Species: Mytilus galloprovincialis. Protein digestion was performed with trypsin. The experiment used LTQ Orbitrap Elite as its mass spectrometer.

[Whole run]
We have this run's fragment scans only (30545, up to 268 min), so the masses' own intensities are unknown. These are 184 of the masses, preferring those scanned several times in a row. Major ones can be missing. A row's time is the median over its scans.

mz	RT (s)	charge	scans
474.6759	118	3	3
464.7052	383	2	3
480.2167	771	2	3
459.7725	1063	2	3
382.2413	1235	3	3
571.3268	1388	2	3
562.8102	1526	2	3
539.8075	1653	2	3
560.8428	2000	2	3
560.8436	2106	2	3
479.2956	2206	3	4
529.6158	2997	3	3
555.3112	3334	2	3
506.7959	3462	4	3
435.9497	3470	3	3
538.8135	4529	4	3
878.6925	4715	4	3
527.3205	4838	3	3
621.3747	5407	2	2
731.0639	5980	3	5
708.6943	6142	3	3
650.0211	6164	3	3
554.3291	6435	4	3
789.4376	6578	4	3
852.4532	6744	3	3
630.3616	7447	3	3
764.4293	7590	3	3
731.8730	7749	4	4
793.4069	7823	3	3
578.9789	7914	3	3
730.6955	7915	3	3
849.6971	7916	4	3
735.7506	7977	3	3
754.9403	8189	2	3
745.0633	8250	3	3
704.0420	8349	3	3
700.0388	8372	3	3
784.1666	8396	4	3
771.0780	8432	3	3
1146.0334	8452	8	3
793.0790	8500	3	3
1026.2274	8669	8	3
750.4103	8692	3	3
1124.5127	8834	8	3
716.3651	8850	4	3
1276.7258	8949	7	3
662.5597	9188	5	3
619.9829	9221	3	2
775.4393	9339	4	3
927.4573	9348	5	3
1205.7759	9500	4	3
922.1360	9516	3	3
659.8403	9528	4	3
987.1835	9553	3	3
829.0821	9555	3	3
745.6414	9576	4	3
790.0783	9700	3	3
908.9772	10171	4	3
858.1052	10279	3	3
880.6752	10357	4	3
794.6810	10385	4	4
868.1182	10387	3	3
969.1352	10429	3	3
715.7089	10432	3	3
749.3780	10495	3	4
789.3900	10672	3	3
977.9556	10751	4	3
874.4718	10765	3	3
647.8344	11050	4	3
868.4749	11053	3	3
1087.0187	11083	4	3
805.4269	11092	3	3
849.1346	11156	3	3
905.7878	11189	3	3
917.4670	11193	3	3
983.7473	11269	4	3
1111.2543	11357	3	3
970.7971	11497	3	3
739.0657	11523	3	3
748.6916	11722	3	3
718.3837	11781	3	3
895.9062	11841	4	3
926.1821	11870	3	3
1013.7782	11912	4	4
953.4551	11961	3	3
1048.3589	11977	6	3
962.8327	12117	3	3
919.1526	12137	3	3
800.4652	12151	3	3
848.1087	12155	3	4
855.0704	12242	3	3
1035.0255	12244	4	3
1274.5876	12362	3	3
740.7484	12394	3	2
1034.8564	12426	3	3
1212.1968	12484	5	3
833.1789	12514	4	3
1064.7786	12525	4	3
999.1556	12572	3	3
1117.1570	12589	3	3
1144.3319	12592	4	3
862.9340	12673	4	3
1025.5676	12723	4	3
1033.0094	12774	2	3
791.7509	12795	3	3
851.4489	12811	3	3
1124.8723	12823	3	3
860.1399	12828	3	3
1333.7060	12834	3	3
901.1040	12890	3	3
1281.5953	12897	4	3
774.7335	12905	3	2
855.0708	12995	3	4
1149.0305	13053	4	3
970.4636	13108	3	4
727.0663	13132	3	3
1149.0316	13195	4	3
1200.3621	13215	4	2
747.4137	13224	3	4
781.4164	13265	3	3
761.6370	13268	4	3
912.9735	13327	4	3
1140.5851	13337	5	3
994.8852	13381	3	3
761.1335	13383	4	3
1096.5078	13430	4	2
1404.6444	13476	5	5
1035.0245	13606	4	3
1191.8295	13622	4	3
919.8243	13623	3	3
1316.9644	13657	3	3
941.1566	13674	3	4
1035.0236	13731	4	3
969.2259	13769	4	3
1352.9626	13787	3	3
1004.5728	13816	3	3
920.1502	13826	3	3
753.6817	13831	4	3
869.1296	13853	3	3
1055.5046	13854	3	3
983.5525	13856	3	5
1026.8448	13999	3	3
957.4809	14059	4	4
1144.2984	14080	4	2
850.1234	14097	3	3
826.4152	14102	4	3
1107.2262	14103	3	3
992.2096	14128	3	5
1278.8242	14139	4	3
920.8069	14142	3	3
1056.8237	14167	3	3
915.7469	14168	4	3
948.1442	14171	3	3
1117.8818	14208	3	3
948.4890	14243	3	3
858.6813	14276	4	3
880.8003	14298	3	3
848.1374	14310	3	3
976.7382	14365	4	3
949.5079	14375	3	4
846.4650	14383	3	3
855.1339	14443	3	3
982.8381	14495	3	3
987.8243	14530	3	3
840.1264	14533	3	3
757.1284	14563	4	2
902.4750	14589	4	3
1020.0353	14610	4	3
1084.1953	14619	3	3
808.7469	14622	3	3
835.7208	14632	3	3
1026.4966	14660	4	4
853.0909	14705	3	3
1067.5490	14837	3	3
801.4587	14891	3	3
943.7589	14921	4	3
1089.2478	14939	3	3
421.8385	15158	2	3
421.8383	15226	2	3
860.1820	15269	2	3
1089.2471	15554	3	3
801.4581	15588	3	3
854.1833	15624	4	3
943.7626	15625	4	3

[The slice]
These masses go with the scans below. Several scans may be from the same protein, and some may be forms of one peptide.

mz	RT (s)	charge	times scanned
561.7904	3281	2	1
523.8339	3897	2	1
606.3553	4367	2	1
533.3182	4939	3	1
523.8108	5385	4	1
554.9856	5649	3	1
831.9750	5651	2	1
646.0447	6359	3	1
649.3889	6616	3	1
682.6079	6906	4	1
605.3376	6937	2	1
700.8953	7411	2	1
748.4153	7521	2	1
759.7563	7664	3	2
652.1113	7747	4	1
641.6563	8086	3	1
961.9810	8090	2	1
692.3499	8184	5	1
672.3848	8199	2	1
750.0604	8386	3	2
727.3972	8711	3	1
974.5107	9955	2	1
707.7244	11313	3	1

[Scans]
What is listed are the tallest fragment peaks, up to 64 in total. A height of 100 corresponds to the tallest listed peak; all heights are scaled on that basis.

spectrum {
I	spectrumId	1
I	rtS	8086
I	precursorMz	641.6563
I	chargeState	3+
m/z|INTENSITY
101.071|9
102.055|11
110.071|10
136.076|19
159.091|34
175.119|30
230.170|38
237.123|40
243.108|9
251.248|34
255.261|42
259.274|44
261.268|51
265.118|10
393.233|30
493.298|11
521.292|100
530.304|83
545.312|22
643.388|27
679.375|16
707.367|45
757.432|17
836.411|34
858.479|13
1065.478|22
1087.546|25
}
Fragment ions:
521.29	b2
530.30	y5
707.37	b3
230.17	intact tag
159.09	immonium W
836.41	b4
175.12	y1
393.23	b1
643.39	y6
1087.55	y11
1065.48	b7
136.08	immonium Y
757.43	y7
679.38	a3
858.48	y8
493.30	a2
102.06	immonium E
243.11	GNA internal
101.07	immonium Q
ID: [TMT6plex]-YQWEGGDTNIGNALR, probability 99%

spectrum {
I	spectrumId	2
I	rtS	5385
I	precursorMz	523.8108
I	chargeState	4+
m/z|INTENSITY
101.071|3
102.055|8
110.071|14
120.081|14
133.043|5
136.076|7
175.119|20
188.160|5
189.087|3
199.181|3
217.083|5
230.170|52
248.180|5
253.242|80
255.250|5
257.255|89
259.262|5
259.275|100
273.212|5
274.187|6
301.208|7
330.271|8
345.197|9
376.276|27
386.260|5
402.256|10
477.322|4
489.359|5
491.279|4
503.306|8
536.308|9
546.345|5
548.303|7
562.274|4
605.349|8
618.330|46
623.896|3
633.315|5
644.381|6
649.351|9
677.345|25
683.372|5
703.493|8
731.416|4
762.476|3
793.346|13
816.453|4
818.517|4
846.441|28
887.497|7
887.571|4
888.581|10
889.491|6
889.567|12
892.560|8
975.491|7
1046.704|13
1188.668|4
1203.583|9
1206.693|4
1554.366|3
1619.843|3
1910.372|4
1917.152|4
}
Fragment ions:
230.17	intact tag
618.33	b4
846.44	b6
175.12	y1
402.26	b2
1203.58	b9
102.06	immonium E
503.31	b3
975.49	b7
301.21	b1
273.21	a1
731.42	b5
623.90	y6^2+
ID: [TMT6plex]-ATTDLDELDK[TMT6plex]K[TMT6plex]R, probability 99%

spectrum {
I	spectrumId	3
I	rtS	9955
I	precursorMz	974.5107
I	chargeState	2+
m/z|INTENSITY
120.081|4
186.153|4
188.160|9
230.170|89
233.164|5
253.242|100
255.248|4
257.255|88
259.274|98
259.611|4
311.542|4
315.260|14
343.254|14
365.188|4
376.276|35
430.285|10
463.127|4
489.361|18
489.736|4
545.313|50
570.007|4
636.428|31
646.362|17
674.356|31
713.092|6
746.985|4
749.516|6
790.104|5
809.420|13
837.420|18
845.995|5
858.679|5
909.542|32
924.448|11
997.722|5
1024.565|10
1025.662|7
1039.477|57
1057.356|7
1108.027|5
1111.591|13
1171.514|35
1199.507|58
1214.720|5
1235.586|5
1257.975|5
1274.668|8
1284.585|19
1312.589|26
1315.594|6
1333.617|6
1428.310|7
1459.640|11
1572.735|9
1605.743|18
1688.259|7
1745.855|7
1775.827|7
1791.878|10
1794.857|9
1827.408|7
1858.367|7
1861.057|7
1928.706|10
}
Fragment ions:
230.17	intact tag
1199.51	b8
1039.48	b7
545.31	b3
376.28	y1
1171.51	a8
909.54	y5
674.36	b4
636.43	y3
1312.59	b9
489.36	y2
837.42	b5
646.36	a4
343.25	b1
315.26	a1
809.42	a5
1111.59	y7
924.45	b6
430.29	b2
1024.57	y6
1572.74	b11
1274.67	y8
749.52	y4
120.08	immonium F
ID: [TMT6plex]-LSDEYSDC[Carbamidomethyl]IFLK[TMT6plex], probability 99%

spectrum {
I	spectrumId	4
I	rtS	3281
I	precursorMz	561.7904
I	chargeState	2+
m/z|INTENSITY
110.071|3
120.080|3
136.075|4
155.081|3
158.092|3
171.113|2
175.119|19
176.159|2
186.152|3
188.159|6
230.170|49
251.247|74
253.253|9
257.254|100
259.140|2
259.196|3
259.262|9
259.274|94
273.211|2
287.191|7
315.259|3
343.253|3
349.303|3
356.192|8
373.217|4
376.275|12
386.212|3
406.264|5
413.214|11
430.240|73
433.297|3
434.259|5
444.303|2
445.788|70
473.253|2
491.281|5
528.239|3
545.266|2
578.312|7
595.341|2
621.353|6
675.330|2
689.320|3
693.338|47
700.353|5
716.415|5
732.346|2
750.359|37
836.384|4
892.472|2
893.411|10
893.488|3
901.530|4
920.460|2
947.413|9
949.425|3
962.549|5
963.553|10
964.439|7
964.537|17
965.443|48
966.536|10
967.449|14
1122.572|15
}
Fragment ions:
430.24	y4
230.17	intact tag
693.34	b5
750.36	b6
175.12	y1
1122.57	precursor
413.21	y4-17
356.19	y3-17
287.19	b1
578.31	b4
491.28	b3
434.26	b2
406.26	a2
836.38	y8
373.22	y3
158.09	y1-17
689.32	y7
120.08	immonium F
259.20	a1
528.24	y5-17
259.14	y2-17
545.27	y5
732.35	b6-18
675.33	b5-18
ID: [TMT6plex]-GFGSDGPTR, probability 99%

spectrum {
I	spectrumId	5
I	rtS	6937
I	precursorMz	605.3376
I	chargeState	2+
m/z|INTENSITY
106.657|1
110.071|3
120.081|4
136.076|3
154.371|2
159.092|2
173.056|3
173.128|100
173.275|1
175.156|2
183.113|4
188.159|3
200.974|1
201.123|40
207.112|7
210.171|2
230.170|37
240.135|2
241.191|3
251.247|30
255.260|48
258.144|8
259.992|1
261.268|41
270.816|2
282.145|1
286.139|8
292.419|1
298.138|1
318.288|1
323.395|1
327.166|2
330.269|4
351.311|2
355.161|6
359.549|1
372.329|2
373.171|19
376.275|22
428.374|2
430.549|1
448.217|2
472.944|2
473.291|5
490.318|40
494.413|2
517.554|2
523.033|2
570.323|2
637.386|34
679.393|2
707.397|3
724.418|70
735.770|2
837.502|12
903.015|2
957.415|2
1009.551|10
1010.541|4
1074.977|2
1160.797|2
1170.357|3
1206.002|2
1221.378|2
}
Fragment ions:
173.13	a2
724.42	y4
201.12	b2
490.32	y2
230.17	intact tag
637.39	y3
376.28	y1
373.17	b4
837.50	y5
1009.55	y7
258.14	b3
286.14	LGD internal
355.16	b4-18
473.29	y2-17
183.11	b2-18
120.08	immonium F
707.40	y4-17
173.06	GD internal
240.14	b3-18
ID: SLGDISFNK[TMT6plex], probability 99%

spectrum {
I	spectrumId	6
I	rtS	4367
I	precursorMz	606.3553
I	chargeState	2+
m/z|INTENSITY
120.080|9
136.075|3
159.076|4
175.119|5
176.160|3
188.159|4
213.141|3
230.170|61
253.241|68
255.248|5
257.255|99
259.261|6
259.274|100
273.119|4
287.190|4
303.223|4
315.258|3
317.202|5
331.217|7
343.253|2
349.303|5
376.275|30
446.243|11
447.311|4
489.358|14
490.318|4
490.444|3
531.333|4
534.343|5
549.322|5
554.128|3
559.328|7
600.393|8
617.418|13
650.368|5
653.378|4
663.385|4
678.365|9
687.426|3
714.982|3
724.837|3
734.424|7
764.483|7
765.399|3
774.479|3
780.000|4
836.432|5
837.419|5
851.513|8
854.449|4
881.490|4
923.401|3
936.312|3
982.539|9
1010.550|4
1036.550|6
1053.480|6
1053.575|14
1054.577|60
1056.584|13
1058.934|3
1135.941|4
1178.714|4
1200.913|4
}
Fragment ions:
230.17	intact tag
376.28	y1
120.08	immonium F
678.37	b4
331.22	b1
734.42	y5
534.34	y3
549.32	b3
836.43	b6
650.37	a4
303.22	a1
663.39	y4
881.49	y6
447.31	y2
765.40	b5
ID: [TMT6plex]-TFAESAK[TMT6plex], probability 90%

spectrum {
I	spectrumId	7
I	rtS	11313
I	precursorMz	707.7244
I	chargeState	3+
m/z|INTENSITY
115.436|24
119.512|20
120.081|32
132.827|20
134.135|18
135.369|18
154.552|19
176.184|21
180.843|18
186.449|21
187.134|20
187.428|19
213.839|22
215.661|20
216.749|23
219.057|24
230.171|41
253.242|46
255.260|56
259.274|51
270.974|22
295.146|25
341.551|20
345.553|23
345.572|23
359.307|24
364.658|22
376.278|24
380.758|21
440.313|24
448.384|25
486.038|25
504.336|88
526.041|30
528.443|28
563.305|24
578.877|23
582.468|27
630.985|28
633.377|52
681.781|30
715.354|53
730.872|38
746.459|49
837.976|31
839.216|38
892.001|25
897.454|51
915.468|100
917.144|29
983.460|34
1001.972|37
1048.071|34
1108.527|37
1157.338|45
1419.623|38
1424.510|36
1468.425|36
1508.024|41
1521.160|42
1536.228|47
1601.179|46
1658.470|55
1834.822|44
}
Fragment ions:
915.47	b7
504.34	y3
715.35	b5
633.38	y4
897.45	b7-18
746.46	y5
230.17	intact tag
120.08	immonium F
376.28	y1
ID: [TMT6plex]-NADGQLSLAEFIEGAK[TMT6plex], probability 85%

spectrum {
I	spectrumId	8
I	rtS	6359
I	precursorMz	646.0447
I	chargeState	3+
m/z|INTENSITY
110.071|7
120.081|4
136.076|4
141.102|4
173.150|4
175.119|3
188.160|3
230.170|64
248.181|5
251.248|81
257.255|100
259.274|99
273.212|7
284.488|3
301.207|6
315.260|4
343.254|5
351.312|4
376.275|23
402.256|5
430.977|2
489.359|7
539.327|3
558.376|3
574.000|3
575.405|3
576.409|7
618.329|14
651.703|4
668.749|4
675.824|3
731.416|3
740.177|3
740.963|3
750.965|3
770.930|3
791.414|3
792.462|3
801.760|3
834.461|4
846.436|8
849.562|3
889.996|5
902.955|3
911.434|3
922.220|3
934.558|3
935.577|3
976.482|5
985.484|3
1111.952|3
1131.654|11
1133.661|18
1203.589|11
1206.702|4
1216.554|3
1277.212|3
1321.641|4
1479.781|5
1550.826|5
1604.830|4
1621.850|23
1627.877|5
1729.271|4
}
Compared with scan 2, the neutral mass is about 156.10 Da lighter. Shared peaks include scan 2's b1, b2, b4, b5, b6 and b9.
Fragment ions:
230.17	intact tag
376.28	y1
618.33	b4
1203.59	b9
846.44	b6
273.21	a1
301.21	b1
402.26	b2
731.42	b5
ID: [TMT6plex]-ATTDLDELDK[TMT6plex]K[TMT6plex], probability 90%

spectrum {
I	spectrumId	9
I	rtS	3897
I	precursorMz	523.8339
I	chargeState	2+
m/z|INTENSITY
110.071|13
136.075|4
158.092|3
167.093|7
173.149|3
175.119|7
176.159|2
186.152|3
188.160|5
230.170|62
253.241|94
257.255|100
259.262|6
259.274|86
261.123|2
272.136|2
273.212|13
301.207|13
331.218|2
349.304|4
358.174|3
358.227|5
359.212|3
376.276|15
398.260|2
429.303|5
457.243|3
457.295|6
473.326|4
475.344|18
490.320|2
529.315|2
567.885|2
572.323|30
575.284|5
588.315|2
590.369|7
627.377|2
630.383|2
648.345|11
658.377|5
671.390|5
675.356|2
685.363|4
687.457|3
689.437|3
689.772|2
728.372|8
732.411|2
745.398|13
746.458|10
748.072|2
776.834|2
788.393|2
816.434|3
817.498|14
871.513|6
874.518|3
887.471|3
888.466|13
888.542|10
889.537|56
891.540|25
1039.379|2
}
Fragment ions: none
ID: not identified

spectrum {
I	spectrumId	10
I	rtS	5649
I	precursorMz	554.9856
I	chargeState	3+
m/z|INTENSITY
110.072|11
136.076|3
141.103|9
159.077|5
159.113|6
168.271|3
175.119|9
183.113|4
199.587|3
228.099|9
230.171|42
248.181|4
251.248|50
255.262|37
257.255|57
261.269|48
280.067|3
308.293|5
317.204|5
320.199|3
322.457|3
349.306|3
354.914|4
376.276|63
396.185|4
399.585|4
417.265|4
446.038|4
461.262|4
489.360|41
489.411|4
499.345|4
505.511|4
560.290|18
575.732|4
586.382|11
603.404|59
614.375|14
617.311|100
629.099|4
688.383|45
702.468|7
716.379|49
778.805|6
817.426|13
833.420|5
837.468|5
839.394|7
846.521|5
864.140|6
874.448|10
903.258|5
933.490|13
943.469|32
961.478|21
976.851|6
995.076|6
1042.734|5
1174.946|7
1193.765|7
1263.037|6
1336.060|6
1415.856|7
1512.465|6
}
Fragment ions:
617.31	b4
376.28	y1
603.40	y3
716.38	b5
688.38	a5
230.17	intact tag
489.36	y2
943.47	b8-18
961.48	b8
560.29	b3
933.49	a8
817.43	b6
586.38	y3-17
874.45	b7
702.47	y4
846.52	y6
159.08	TG internal
317.20	b1
417.27	a2
ID: [TMT6plex]-SQDGVTGSVNLK[TMT6plex], probability 99%

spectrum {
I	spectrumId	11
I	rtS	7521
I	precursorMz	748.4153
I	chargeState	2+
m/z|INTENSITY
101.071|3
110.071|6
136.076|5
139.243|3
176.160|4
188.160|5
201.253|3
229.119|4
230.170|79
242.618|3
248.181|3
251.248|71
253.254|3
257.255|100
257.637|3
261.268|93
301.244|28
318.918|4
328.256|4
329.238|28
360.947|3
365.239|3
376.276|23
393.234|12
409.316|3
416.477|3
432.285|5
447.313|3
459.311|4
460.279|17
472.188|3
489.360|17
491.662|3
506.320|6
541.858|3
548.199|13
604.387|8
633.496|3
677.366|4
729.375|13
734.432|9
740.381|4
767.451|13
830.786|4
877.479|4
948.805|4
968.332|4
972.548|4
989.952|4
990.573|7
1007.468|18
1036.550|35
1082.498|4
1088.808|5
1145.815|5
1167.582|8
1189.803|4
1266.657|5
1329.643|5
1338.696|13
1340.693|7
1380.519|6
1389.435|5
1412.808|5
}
Fragment ions:
230.17	intact tag
1036.55	y7
329.24	b1
301.24	a1
376.28	y1
1007.47	b7
460.28	b2
489.36	y2
548.20	PGDYD internal
729.38	b5
767.45	y4
604.39	y3
1167.58	y8
136.08	immonium Y
432.29	a2
ID: [TMT6plex]-VMPGDYDIK[TMT6plex], probability 99%

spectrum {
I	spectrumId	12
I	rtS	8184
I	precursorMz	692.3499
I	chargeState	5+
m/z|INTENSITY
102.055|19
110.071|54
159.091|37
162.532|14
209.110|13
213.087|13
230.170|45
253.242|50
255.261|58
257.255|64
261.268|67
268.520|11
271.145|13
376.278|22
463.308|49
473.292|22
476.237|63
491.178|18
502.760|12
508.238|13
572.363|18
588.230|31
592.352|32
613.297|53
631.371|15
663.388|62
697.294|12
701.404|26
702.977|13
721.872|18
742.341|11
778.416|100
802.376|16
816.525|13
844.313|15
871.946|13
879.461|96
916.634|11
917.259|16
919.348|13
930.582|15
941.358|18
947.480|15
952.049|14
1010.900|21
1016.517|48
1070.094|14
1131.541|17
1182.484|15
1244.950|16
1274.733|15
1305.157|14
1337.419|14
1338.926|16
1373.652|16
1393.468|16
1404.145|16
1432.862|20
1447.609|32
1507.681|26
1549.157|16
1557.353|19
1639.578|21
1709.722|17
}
Fragment ions:
778.42	y5
879.46	y6
476.24	b2
663.39	y4
110.07	immonium H
613.30	b3
463.31	y2
1016.52	y7
230.17	intact tag
159.09	immonium W
592.35	y3
588.23	PPDYD internal
701.40	EVK[TMT6plex]D internal
376.28	y1
473.29	K[TMT6plex]D internal
102.06	immonium E
572.36	VK[TMT6plex]D internal
491.18	PDYD internal
721.87	b8^2+
1131.54	y8
802.38	y12^2+
213.09	PD internal
742.34	b4
ID: [TMT6plex]-MDHEEVK[TMT6plex]DWIIPPDYDHTDAESK[TMT6plex], probability 99%

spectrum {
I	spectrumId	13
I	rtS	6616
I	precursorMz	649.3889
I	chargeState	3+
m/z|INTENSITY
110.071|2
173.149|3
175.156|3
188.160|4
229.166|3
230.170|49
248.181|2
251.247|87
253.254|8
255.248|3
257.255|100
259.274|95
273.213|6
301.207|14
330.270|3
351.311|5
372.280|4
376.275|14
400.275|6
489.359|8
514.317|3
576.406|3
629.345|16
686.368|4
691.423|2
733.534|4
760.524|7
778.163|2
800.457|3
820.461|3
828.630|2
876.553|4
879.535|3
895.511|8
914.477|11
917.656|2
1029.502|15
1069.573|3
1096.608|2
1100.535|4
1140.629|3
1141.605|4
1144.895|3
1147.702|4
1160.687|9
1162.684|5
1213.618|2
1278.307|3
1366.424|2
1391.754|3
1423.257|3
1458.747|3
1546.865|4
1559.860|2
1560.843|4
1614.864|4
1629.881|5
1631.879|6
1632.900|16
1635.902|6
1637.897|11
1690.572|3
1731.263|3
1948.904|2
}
Fragment ions:
230.17	intact tag
629.35	b4
1029.50	b8
376.28	y1
301.21	b1
914.48	b7
400.28	b2
273.21	a1
733.53	y2
372.28	a2
1100.54	b9
1147.70	y6
686.37	b5
514.32	b3
917.66	y4
1213.62	b10
ID: [TMT6plex]-AVNDGLDDALK[TMT6plex]K[TMT6plex], probability 99%

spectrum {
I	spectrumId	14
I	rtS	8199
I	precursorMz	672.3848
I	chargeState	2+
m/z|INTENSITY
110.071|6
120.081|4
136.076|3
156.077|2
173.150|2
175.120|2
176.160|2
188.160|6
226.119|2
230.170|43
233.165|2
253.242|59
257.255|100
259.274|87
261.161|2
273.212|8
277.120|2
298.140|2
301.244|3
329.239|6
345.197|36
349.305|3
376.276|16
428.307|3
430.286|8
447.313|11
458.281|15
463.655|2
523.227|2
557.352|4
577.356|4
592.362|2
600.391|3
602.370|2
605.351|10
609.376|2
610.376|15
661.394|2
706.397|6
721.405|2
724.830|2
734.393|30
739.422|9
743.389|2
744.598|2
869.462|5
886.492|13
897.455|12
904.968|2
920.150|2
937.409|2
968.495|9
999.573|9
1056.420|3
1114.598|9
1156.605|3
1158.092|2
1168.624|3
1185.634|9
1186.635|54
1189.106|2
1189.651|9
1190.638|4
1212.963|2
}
Fragment ions:
230.17	intact tag
345.20	b1
734.39	b4
376.28	y1
458.28	b2
610.38	y3
886.49	y5
897.46	b5
447.31	y2
605.35	b3
999.57	y6
739.42	y4
968.50	b6
430.29	a2
706.40	a4
869.46	y5-17
577.36	a3
120.08	immonium F
136.08	immonium Y
721.41	y4-18
592.36	y3-18
ID: [TMT6plex]-DLFEYAK[TMT6plex], probability 99%

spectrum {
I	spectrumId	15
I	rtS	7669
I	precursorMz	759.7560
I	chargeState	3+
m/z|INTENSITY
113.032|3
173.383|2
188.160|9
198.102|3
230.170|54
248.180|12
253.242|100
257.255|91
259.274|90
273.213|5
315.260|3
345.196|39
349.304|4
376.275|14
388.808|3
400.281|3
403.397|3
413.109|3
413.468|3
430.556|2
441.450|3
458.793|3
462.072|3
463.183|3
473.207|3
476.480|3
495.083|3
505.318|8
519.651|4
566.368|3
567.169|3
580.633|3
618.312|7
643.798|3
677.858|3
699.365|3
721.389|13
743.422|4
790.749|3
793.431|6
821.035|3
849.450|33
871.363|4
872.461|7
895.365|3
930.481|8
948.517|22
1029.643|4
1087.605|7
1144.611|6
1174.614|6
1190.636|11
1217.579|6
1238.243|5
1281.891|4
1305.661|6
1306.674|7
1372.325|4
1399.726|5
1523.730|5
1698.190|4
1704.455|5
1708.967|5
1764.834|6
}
Fragment ions:
230.17	intact tag
345.20	b1
849.45	y6
948.52	y7
376.28	y1
721.39	y4
1190.64	y9
505.32	y2
1087.61	b6
1306.67	y10 13C
1305.66	y10
743.42	b10^2+
ID: [TMT6plex]-N[Deamidated]GNK[TMT6plex]VDEIVGASEEK[TMT6plex], probability 99%

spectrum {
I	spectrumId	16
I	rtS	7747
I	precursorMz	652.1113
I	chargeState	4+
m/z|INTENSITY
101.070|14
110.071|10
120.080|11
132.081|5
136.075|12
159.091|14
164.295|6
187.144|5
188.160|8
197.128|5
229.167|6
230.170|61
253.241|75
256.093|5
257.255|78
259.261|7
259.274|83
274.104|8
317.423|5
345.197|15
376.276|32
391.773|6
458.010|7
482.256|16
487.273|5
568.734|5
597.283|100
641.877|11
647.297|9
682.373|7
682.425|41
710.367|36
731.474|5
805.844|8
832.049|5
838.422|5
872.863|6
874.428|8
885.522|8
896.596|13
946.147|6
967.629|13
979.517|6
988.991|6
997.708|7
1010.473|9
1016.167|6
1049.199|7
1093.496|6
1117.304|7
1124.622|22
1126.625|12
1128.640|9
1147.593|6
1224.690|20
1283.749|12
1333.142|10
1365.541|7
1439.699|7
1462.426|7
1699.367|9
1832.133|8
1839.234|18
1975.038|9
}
Fragment ions:
597.28	b3
230.17	intact tag
710.37	b4
376.28	y1
482.26	b2
345.20	b1
159.09	immonium W
101.07	immonium Q
896.60	y3
967.63	y4
136.08	immonium Y
641.88	y6^2+
110.07	immonium H
1010.47	b7
274.10	GDT internal
682.37	a4
838.42	b5
256.09	GDT-18 internal
ID: [TMT6plex]-DHDIQGDTLVWEAYK[TMT6plex]K[TMT6plex], probability 99%

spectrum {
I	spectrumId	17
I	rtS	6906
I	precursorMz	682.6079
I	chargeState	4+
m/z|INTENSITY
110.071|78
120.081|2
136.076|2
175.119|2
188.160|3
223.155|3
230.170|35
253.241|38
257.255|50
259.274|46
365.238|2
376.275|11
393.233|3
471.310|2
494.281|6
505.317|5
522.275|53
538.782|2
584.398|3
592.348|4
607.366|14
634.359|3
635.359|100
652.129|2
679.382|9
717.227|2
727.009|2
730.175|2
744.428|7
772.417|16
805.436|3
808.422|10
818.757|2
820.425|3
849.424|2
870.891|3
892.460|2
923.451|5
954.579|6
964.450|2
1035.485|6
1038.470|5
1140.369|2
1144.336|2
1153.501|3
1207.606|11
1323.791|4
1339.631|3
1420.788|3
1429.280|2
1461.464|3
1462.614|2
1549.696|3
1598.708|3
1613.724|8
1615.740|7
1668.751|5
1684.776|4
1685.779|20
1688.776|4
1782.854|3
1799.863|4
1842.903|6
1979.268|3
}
Fragment ions:
635.36	b3
110.07	immonium H
522.28	b2
230.17	intact tag
772.42	b4
607.37	a3
376.28	y1
808.42	y5
679.38	y4
744.43	a4
494.28	a2
1842.90	y13
505.32	y2
923.45	y6
1038.47	y7
592.35	y3
393.23	b1
1153.50	y8
136.08	immonium Y
120.08	immonium F
365.24	a1
ID: [TMT6plex]-YELHIAGGFK[TMT6plex]DDDESSEK[TMT6plex], probability 99%

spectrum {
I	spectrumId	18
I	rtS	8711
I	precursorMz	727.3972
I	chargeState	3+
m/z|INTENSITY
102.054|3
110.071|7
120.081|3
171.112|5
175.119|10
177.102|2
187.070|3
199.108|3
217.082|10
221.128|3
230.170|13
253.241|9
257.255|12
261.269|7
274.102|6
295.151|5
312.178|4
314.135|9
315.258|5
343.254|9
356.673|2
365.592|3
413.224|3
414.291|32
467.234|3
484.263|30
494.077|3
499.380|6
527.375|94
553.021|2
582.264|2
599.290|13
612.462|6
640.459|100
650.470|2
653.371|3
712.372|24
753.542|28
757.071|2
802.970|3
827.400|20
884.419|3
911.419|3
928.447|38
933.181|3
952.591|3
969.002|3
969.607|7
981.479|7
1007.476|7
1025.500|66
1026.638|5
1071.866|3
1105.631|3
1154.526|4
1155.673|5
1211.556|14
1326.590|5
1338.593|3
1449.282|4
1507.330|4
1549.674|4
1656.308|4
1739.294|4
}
Fragment ions:
640.46	b4
527.38	b3
1025.50	y9
928.45	y8
414.29	b2
484.26	y4
753.54	b5
712.37	y6
827.40	y7
1211.56	y11
599.29	y5
230.17	intact tag
217.08	TD internal
175.12	y1
314.14	PTD internal
343.25	b1
110.07	immonium H
274.10	TDG internal
612.46	a4
499.38	a3
315.26	a1
171.11	PT-28 internal
1026.64	b8
1326.59	y12
1155.67	b9
295.15	y2-17
312.18	y2
467.23	y4-17
199.11	PT internal
102.05	immonium E
187.07	GE internal
413.22	y3
911.42	y8-17
582.26	y5-17
ID: [TMT6plex]-IAIIITDGEPTDIDATHR, probability 99%

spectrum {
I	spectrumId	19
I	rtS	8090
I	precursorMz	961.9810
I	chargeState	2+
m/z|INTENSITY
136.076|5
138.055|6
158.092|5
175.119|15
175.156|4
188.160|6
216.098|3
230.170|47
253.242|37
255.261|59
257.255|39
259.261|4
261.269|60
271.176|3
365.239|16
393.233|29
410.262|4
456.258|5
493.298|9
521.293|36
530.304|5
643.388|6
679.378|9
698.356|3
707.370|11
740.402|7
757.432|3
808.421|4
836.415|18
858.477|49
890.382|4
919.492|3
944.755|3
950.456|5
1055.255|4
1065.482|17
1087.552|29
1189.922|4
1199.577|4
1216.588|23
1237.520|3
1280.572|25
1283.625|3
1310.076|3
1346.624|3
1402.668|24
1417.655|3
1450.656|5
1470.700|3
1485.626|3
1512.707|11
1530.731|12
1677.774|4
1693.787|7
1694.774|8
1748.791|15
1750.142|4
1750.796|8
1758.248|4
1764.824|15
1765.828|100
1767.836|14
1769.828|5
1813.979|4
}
The same neutral mass as scan 1, at another charge and at about the same time. Recurring here: that scan's b4, b7, y1, y5, y6, y7, y8 and y11.
Fragment ions:
858.48	y8
230.17	intact tag
521.29	b2
393.23	b1
1087.55	y11
1280.57	b9
1402.67	y13
1216.59	y12
836.42	b4
1065.48	b7
365.24	a1
175.12	y1
1530.73	y14
1512.71	y14-18
707.37	b3
679.38	a3
493.30	a2
740.40	y7-17
643.39	y6
950.46	b6
158.09	y1-17
530.30	y5
456.26	y4-17
136.08	immonium Y
808.42	a4
757.43	y7
216.10	TN internal
271.18	y2-17
ID: [TMT6plex]-YQWEGGDTNIGNALR, probability 99%

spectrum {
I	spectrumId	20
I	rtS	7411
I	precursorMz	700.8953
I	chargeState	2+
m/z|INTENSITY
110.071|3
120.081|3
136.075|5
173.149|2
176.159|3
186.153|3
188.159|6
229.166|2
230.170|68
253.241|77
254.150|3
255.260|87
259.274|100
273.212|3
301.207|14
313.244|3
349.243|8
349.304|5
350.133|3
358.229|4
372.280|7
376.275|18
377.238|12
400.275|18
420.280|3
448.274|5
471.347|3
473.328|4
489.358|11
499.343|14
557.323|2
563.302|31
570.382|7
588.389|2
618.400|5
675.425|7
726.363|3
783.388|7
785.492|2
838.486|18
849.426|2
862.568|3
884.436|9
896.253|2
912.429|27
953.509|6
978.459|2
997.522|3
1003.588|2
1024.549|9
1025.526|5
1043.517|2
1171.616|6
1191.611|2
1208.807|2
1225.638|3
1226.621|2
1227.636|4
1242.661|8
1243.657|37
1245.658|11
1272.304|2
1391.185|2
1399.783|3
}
Fragment ions:
230.17	intact tag
563.30	b3
912.43	b6
376.28	y1
838.49	y5
377.24	b1
489.36	y2
884.44	a6
1024.55	y7
349.24	a1
675.43	y4
783.39	b5
953.51	y6
618.40	y3
136.08	immonium Y
448.27	b2
471.35	y2-18
420.28	a2
120.08	immonium F
726.36	b4
350.13	ADY internal
ID: [TMT6plex]-FADYGEIK[TMT6plex], probability 99%

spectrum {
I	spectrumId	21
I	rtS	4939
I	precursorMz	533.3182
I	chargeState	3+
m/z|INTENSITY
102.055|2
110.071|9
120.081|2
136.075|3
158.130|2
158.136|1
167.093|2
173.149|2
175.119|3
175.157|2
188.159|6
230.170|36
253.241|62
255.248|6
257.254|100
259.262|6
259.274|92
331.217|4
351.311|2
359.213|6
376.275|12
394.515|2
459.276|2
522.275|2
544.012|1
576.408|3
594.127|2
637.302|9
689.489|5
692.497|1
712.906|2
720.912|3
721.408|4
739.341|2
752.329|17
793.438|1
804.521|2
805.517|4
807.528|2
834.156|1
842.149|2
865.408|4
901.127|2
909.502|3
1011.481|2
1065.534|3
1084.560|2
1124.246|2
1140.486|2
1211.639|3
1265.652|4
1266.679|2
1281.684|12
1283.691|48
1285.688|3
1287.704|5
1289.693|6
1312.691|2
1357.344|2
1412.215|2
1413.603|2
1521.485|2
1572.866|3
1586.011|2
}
Fragment ions:
230.17	intact tag
752.33	b4
376.28	y1
637.30	b3
359.21	b1
331.22	a1
865.41	b5
136.08	immonium Y
102.06	immonium E
522.28	b2
ID: [TMT6plex]-EYDDLK[TMT6plex]K[TMT6plex], probability 85%

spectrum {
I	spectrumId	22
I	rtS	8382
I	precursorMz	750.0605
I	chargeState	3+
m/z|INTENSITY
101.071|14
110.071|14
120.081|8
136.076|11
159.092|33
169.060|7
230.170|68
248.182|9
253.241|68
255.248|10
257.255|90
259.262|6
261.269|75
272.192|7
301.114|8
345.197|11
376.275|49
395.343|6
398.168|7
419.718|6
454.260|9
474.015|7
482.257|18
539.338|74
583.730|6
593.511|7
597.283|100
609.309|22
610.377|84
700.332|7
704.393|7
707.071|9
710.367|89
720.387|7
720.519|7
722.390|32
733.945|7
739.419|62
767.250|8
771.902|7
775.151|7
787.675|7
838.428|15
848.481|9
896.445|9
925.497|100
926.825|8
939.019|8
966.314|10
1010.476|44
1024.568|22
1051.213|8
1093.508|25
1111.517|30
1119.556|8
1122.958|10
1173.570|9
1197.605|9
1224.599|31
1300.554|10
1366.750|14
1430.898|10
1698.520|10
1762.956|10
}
Compared with scan 16, this peptide measures about 357.26 Da lighter. The peaks in common include that scan's b1, b2, b3, b4, b5, b7 and y1. Moved by the same mass: that scan's y3 to 539.34 (y2 here), y4 to 610.38 (y3 here).
Fragment ions:
597.28	b3
925.50	y5
710.37	b4
610.38	y3
539.34	y2
230.17	intact tag
739.42	y4
376.28	y1
1010.48	b7
159.09	immonium W
722.39	y4-17
1224.60	b9
1111.52	b8
1093.51	b8-18
1024.57	y6
482.26	b2
838.43	b5
101.07	immonium Q
110.07	immonium H
136.08	immonium Y
345.20	b1
454.26	a2
301.11	QGD internal
419.72	b5^2+
ID: [TMT6plex]-DHDIQGDTLVWEAYK[TMT6plex], probability 99%

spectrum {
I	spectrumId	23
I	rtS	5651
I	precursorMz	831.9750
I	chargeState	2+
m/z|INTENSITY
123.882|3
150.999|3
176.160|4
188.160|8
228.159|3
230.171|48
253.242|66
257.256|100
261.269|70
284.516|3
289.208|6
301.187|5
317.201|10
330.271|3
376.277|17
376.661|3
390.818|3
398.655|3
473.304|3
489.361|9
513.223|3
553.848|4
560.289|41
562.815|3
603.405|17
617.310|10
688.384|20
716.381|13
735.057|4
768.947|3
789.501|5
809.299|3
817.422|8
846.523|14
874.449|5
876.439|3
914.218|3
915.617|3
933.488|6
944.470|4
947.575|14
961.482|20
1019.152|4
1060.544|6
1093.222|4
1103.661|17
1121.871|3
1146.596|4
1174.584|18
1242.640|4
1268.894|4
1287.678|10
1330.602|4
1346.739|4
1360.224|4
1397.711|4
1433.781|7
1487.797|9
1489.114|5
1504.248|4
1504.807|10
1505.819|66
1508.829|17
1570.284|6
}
Same neutral mass as scan 10, in a different charge state and at about the same time. The peaks in common include that scan's b5, b6, b7, b8, y1, y2, y3 and y6.
Fragment ions:
230.17	intact tag
560.29	b3
961.48	b8
688.38	a5
1174.58	b10
376.28	y1
1103.66	y9
603.41	y3
846.52	y6
947.58	y7
716.38	b5
617.31	b4
317.20	b1
1287.68	b11
489.36	y2
817.42	b6
1060.54	b9
933.49	a8
289.21	a1
789.50	y5
874.45	b7
1346.74	y11
1146.60	a10
944.47	b8-17
ID: [TMT6plex]-SQDGVTGSVNLK[TMT6plex], probability 99%

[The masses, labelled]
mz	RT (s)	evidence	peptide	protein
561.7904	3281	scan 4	[TMT6plex]-GFGSDGPTR	RNA-binding protein 8A (A0A8B6DT66)
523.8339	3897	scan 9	unassigned	-
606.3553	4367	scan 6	[TMT6plex]-TFAESAK[TMT6plex]	Laminin, gamma 1 (A0A8B6GPC6)
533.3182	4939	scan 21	[TMT6plex]-EYDDLK[TMT6plex]K[TMT6plex]	Laminin, gamma 1 (A0A8B6GPC6)
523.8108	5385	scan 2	[TMT6plex]-ATTDLDELDK[TMT6plex]K[TMT6plex]R	Nucleobindin (A0A8B6D388)
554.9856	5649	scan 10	[TMT6plex]-SQDGVTGSVNLK[TMT6plex]	Argininosuccinate synthase (A0A8B6HSX4)
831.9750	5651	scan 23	[TMT6plex]-SQDGVTGSVNLK[TMT6plex]	Argininosuccinate synthase (A0A8B6HSX4)
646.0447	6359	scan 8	[TMT6plex]-ATTDLDELDK[TMT6plex]K[TMT6plex]	Nucleobindin (A0A8B6D388)
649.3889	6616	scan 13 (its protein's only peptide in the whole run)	[TMT6plex]-AVNDGLDDALK[TMT6plex]K[TMT6plex]	Tetraspanin (A0A8B6CPR0) (rests on one peptide)
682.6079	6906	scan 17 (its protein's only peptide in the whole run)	[TMT6plex]-YELHIAGGFK[TMT6plex]DDDESSEK[TMT6plex]	Protein N-terminal asparagine amidohydrolase (A0A8B6F376) (rests on one peptide)
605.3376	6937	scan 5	SLGDISFNK[TMT6plex]	VWFA domain-containing protein (A0A8B6EJF4)
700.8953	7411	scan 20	[TMT6plex]-FADYGEIK[TMT6plex]	RNA-binding protein 8A (A0A8B6DT66)
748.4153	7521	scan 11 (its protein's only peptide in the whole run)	[TMT6plex]-VMPGDYDIK[TMT6plex]	Uncharacterized protein (A0A8B6BXC1) (rests on one peptide)
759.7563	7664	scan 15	[TMT6plex]-N[Deamidated]GNK[TMT6plex]VDEIVGASEEK[TMT6plex]	Thioredoxin (I6RDZ5)
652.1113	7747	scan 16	[TMT6plex]-DHDIQGDTLVWEAYK[TMT6plex]K[TMT6plex]	Reticulocalbin-3 (A0A8B6GTM1)
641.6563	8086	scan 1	[TMT6plex]-YQWEGGDTNIGNALR	VWFA domain-containing protein (A0A8B6EJF4)
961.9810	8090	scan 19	[TMT6plex]-YQWEGGDTNIGNALR	VWFA domain-containing protein (A0A8B6EJF4)
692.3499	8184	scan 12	[TMT6plex]-MDHEEVK[TMT6plex]DWIIPPDYDHTDAESK[TMT6plex]	Reticulocalbin-3 (A0A8B6GTM1)
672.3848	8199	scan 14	[TMT6plex]-DLFEYAK[TMT6plex]	Argininosuccinate synthase (A0A8B6HSX4)
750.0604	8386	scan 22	[TMT6plex]-DHDIQGDTLVWEAYK[TMT6plex]	Reticulocalbin-3 (A0A8B6GTM1)
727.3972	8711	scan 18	[TMT6plex]-IAIIITDGEPTDIDATHR	VWFA domain-containing protein (A0A8B6EJF4)
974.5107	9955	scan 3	[TMT6plex]-LSDEYSDC[Carbamidomethyl]IFLK[TMT6plex]	Thioredoxin (I6RDZ5)
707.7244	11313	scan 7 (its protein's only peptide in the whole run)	[TMT6plex]-NADGQLSLAEFIEGAK[TMT6plex]	Neurocalcin delta (A0A8B6CWR8) (rests on one peptide)

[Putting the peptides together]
- Scans 1, 5, 18 and 19: 3 peptides of VWFA domain-containing protein (MGAL_10B053114, A0A8B6EJF4). These scans cover residues 98-112, 241-249 and 341-358 of its 432 residues.
- Scans 2 and 8: 2 peptides of Nucleobindin (MGAL_10B026134, A0A8B6D388). These scans cover residues 161-172 of its 577 residues.
- Scans 3 and 15: 2 peptides of Thioredoxin (I6RDZ5). These scans cover residues 45-56 and 82-96 of its 105 residues.
- Scans 4 and 20: 2 peptides of RNA-binding protein 8A (MGAL_10B084074, A0A8B6DT66). These scans cover residues 39-47 and 94-101 of its 170 residues.
- Scans 6 and 21: 2 peptides of Laminin, gamma 1 (MGAL_10B079776, A0A8B6GPC6). These scans cover residues 1277-1283 and 1609-1615 of its 1643 residues.
- Scans 10, 14 and 23: 2 peptides of Argininosuccinate synthase (MGAL_10B048083, A0A8B6HSX4). These scans cover residues 160-166 and 342-353 of its 412 residues.
- Scans 12, 16 and 22: 3 peptides of Reticulocalbin-3 (MGAL_10B092212B, A0A8B6GTM1). These scans cover residues 121-136 and 254-276 of its 320 residues.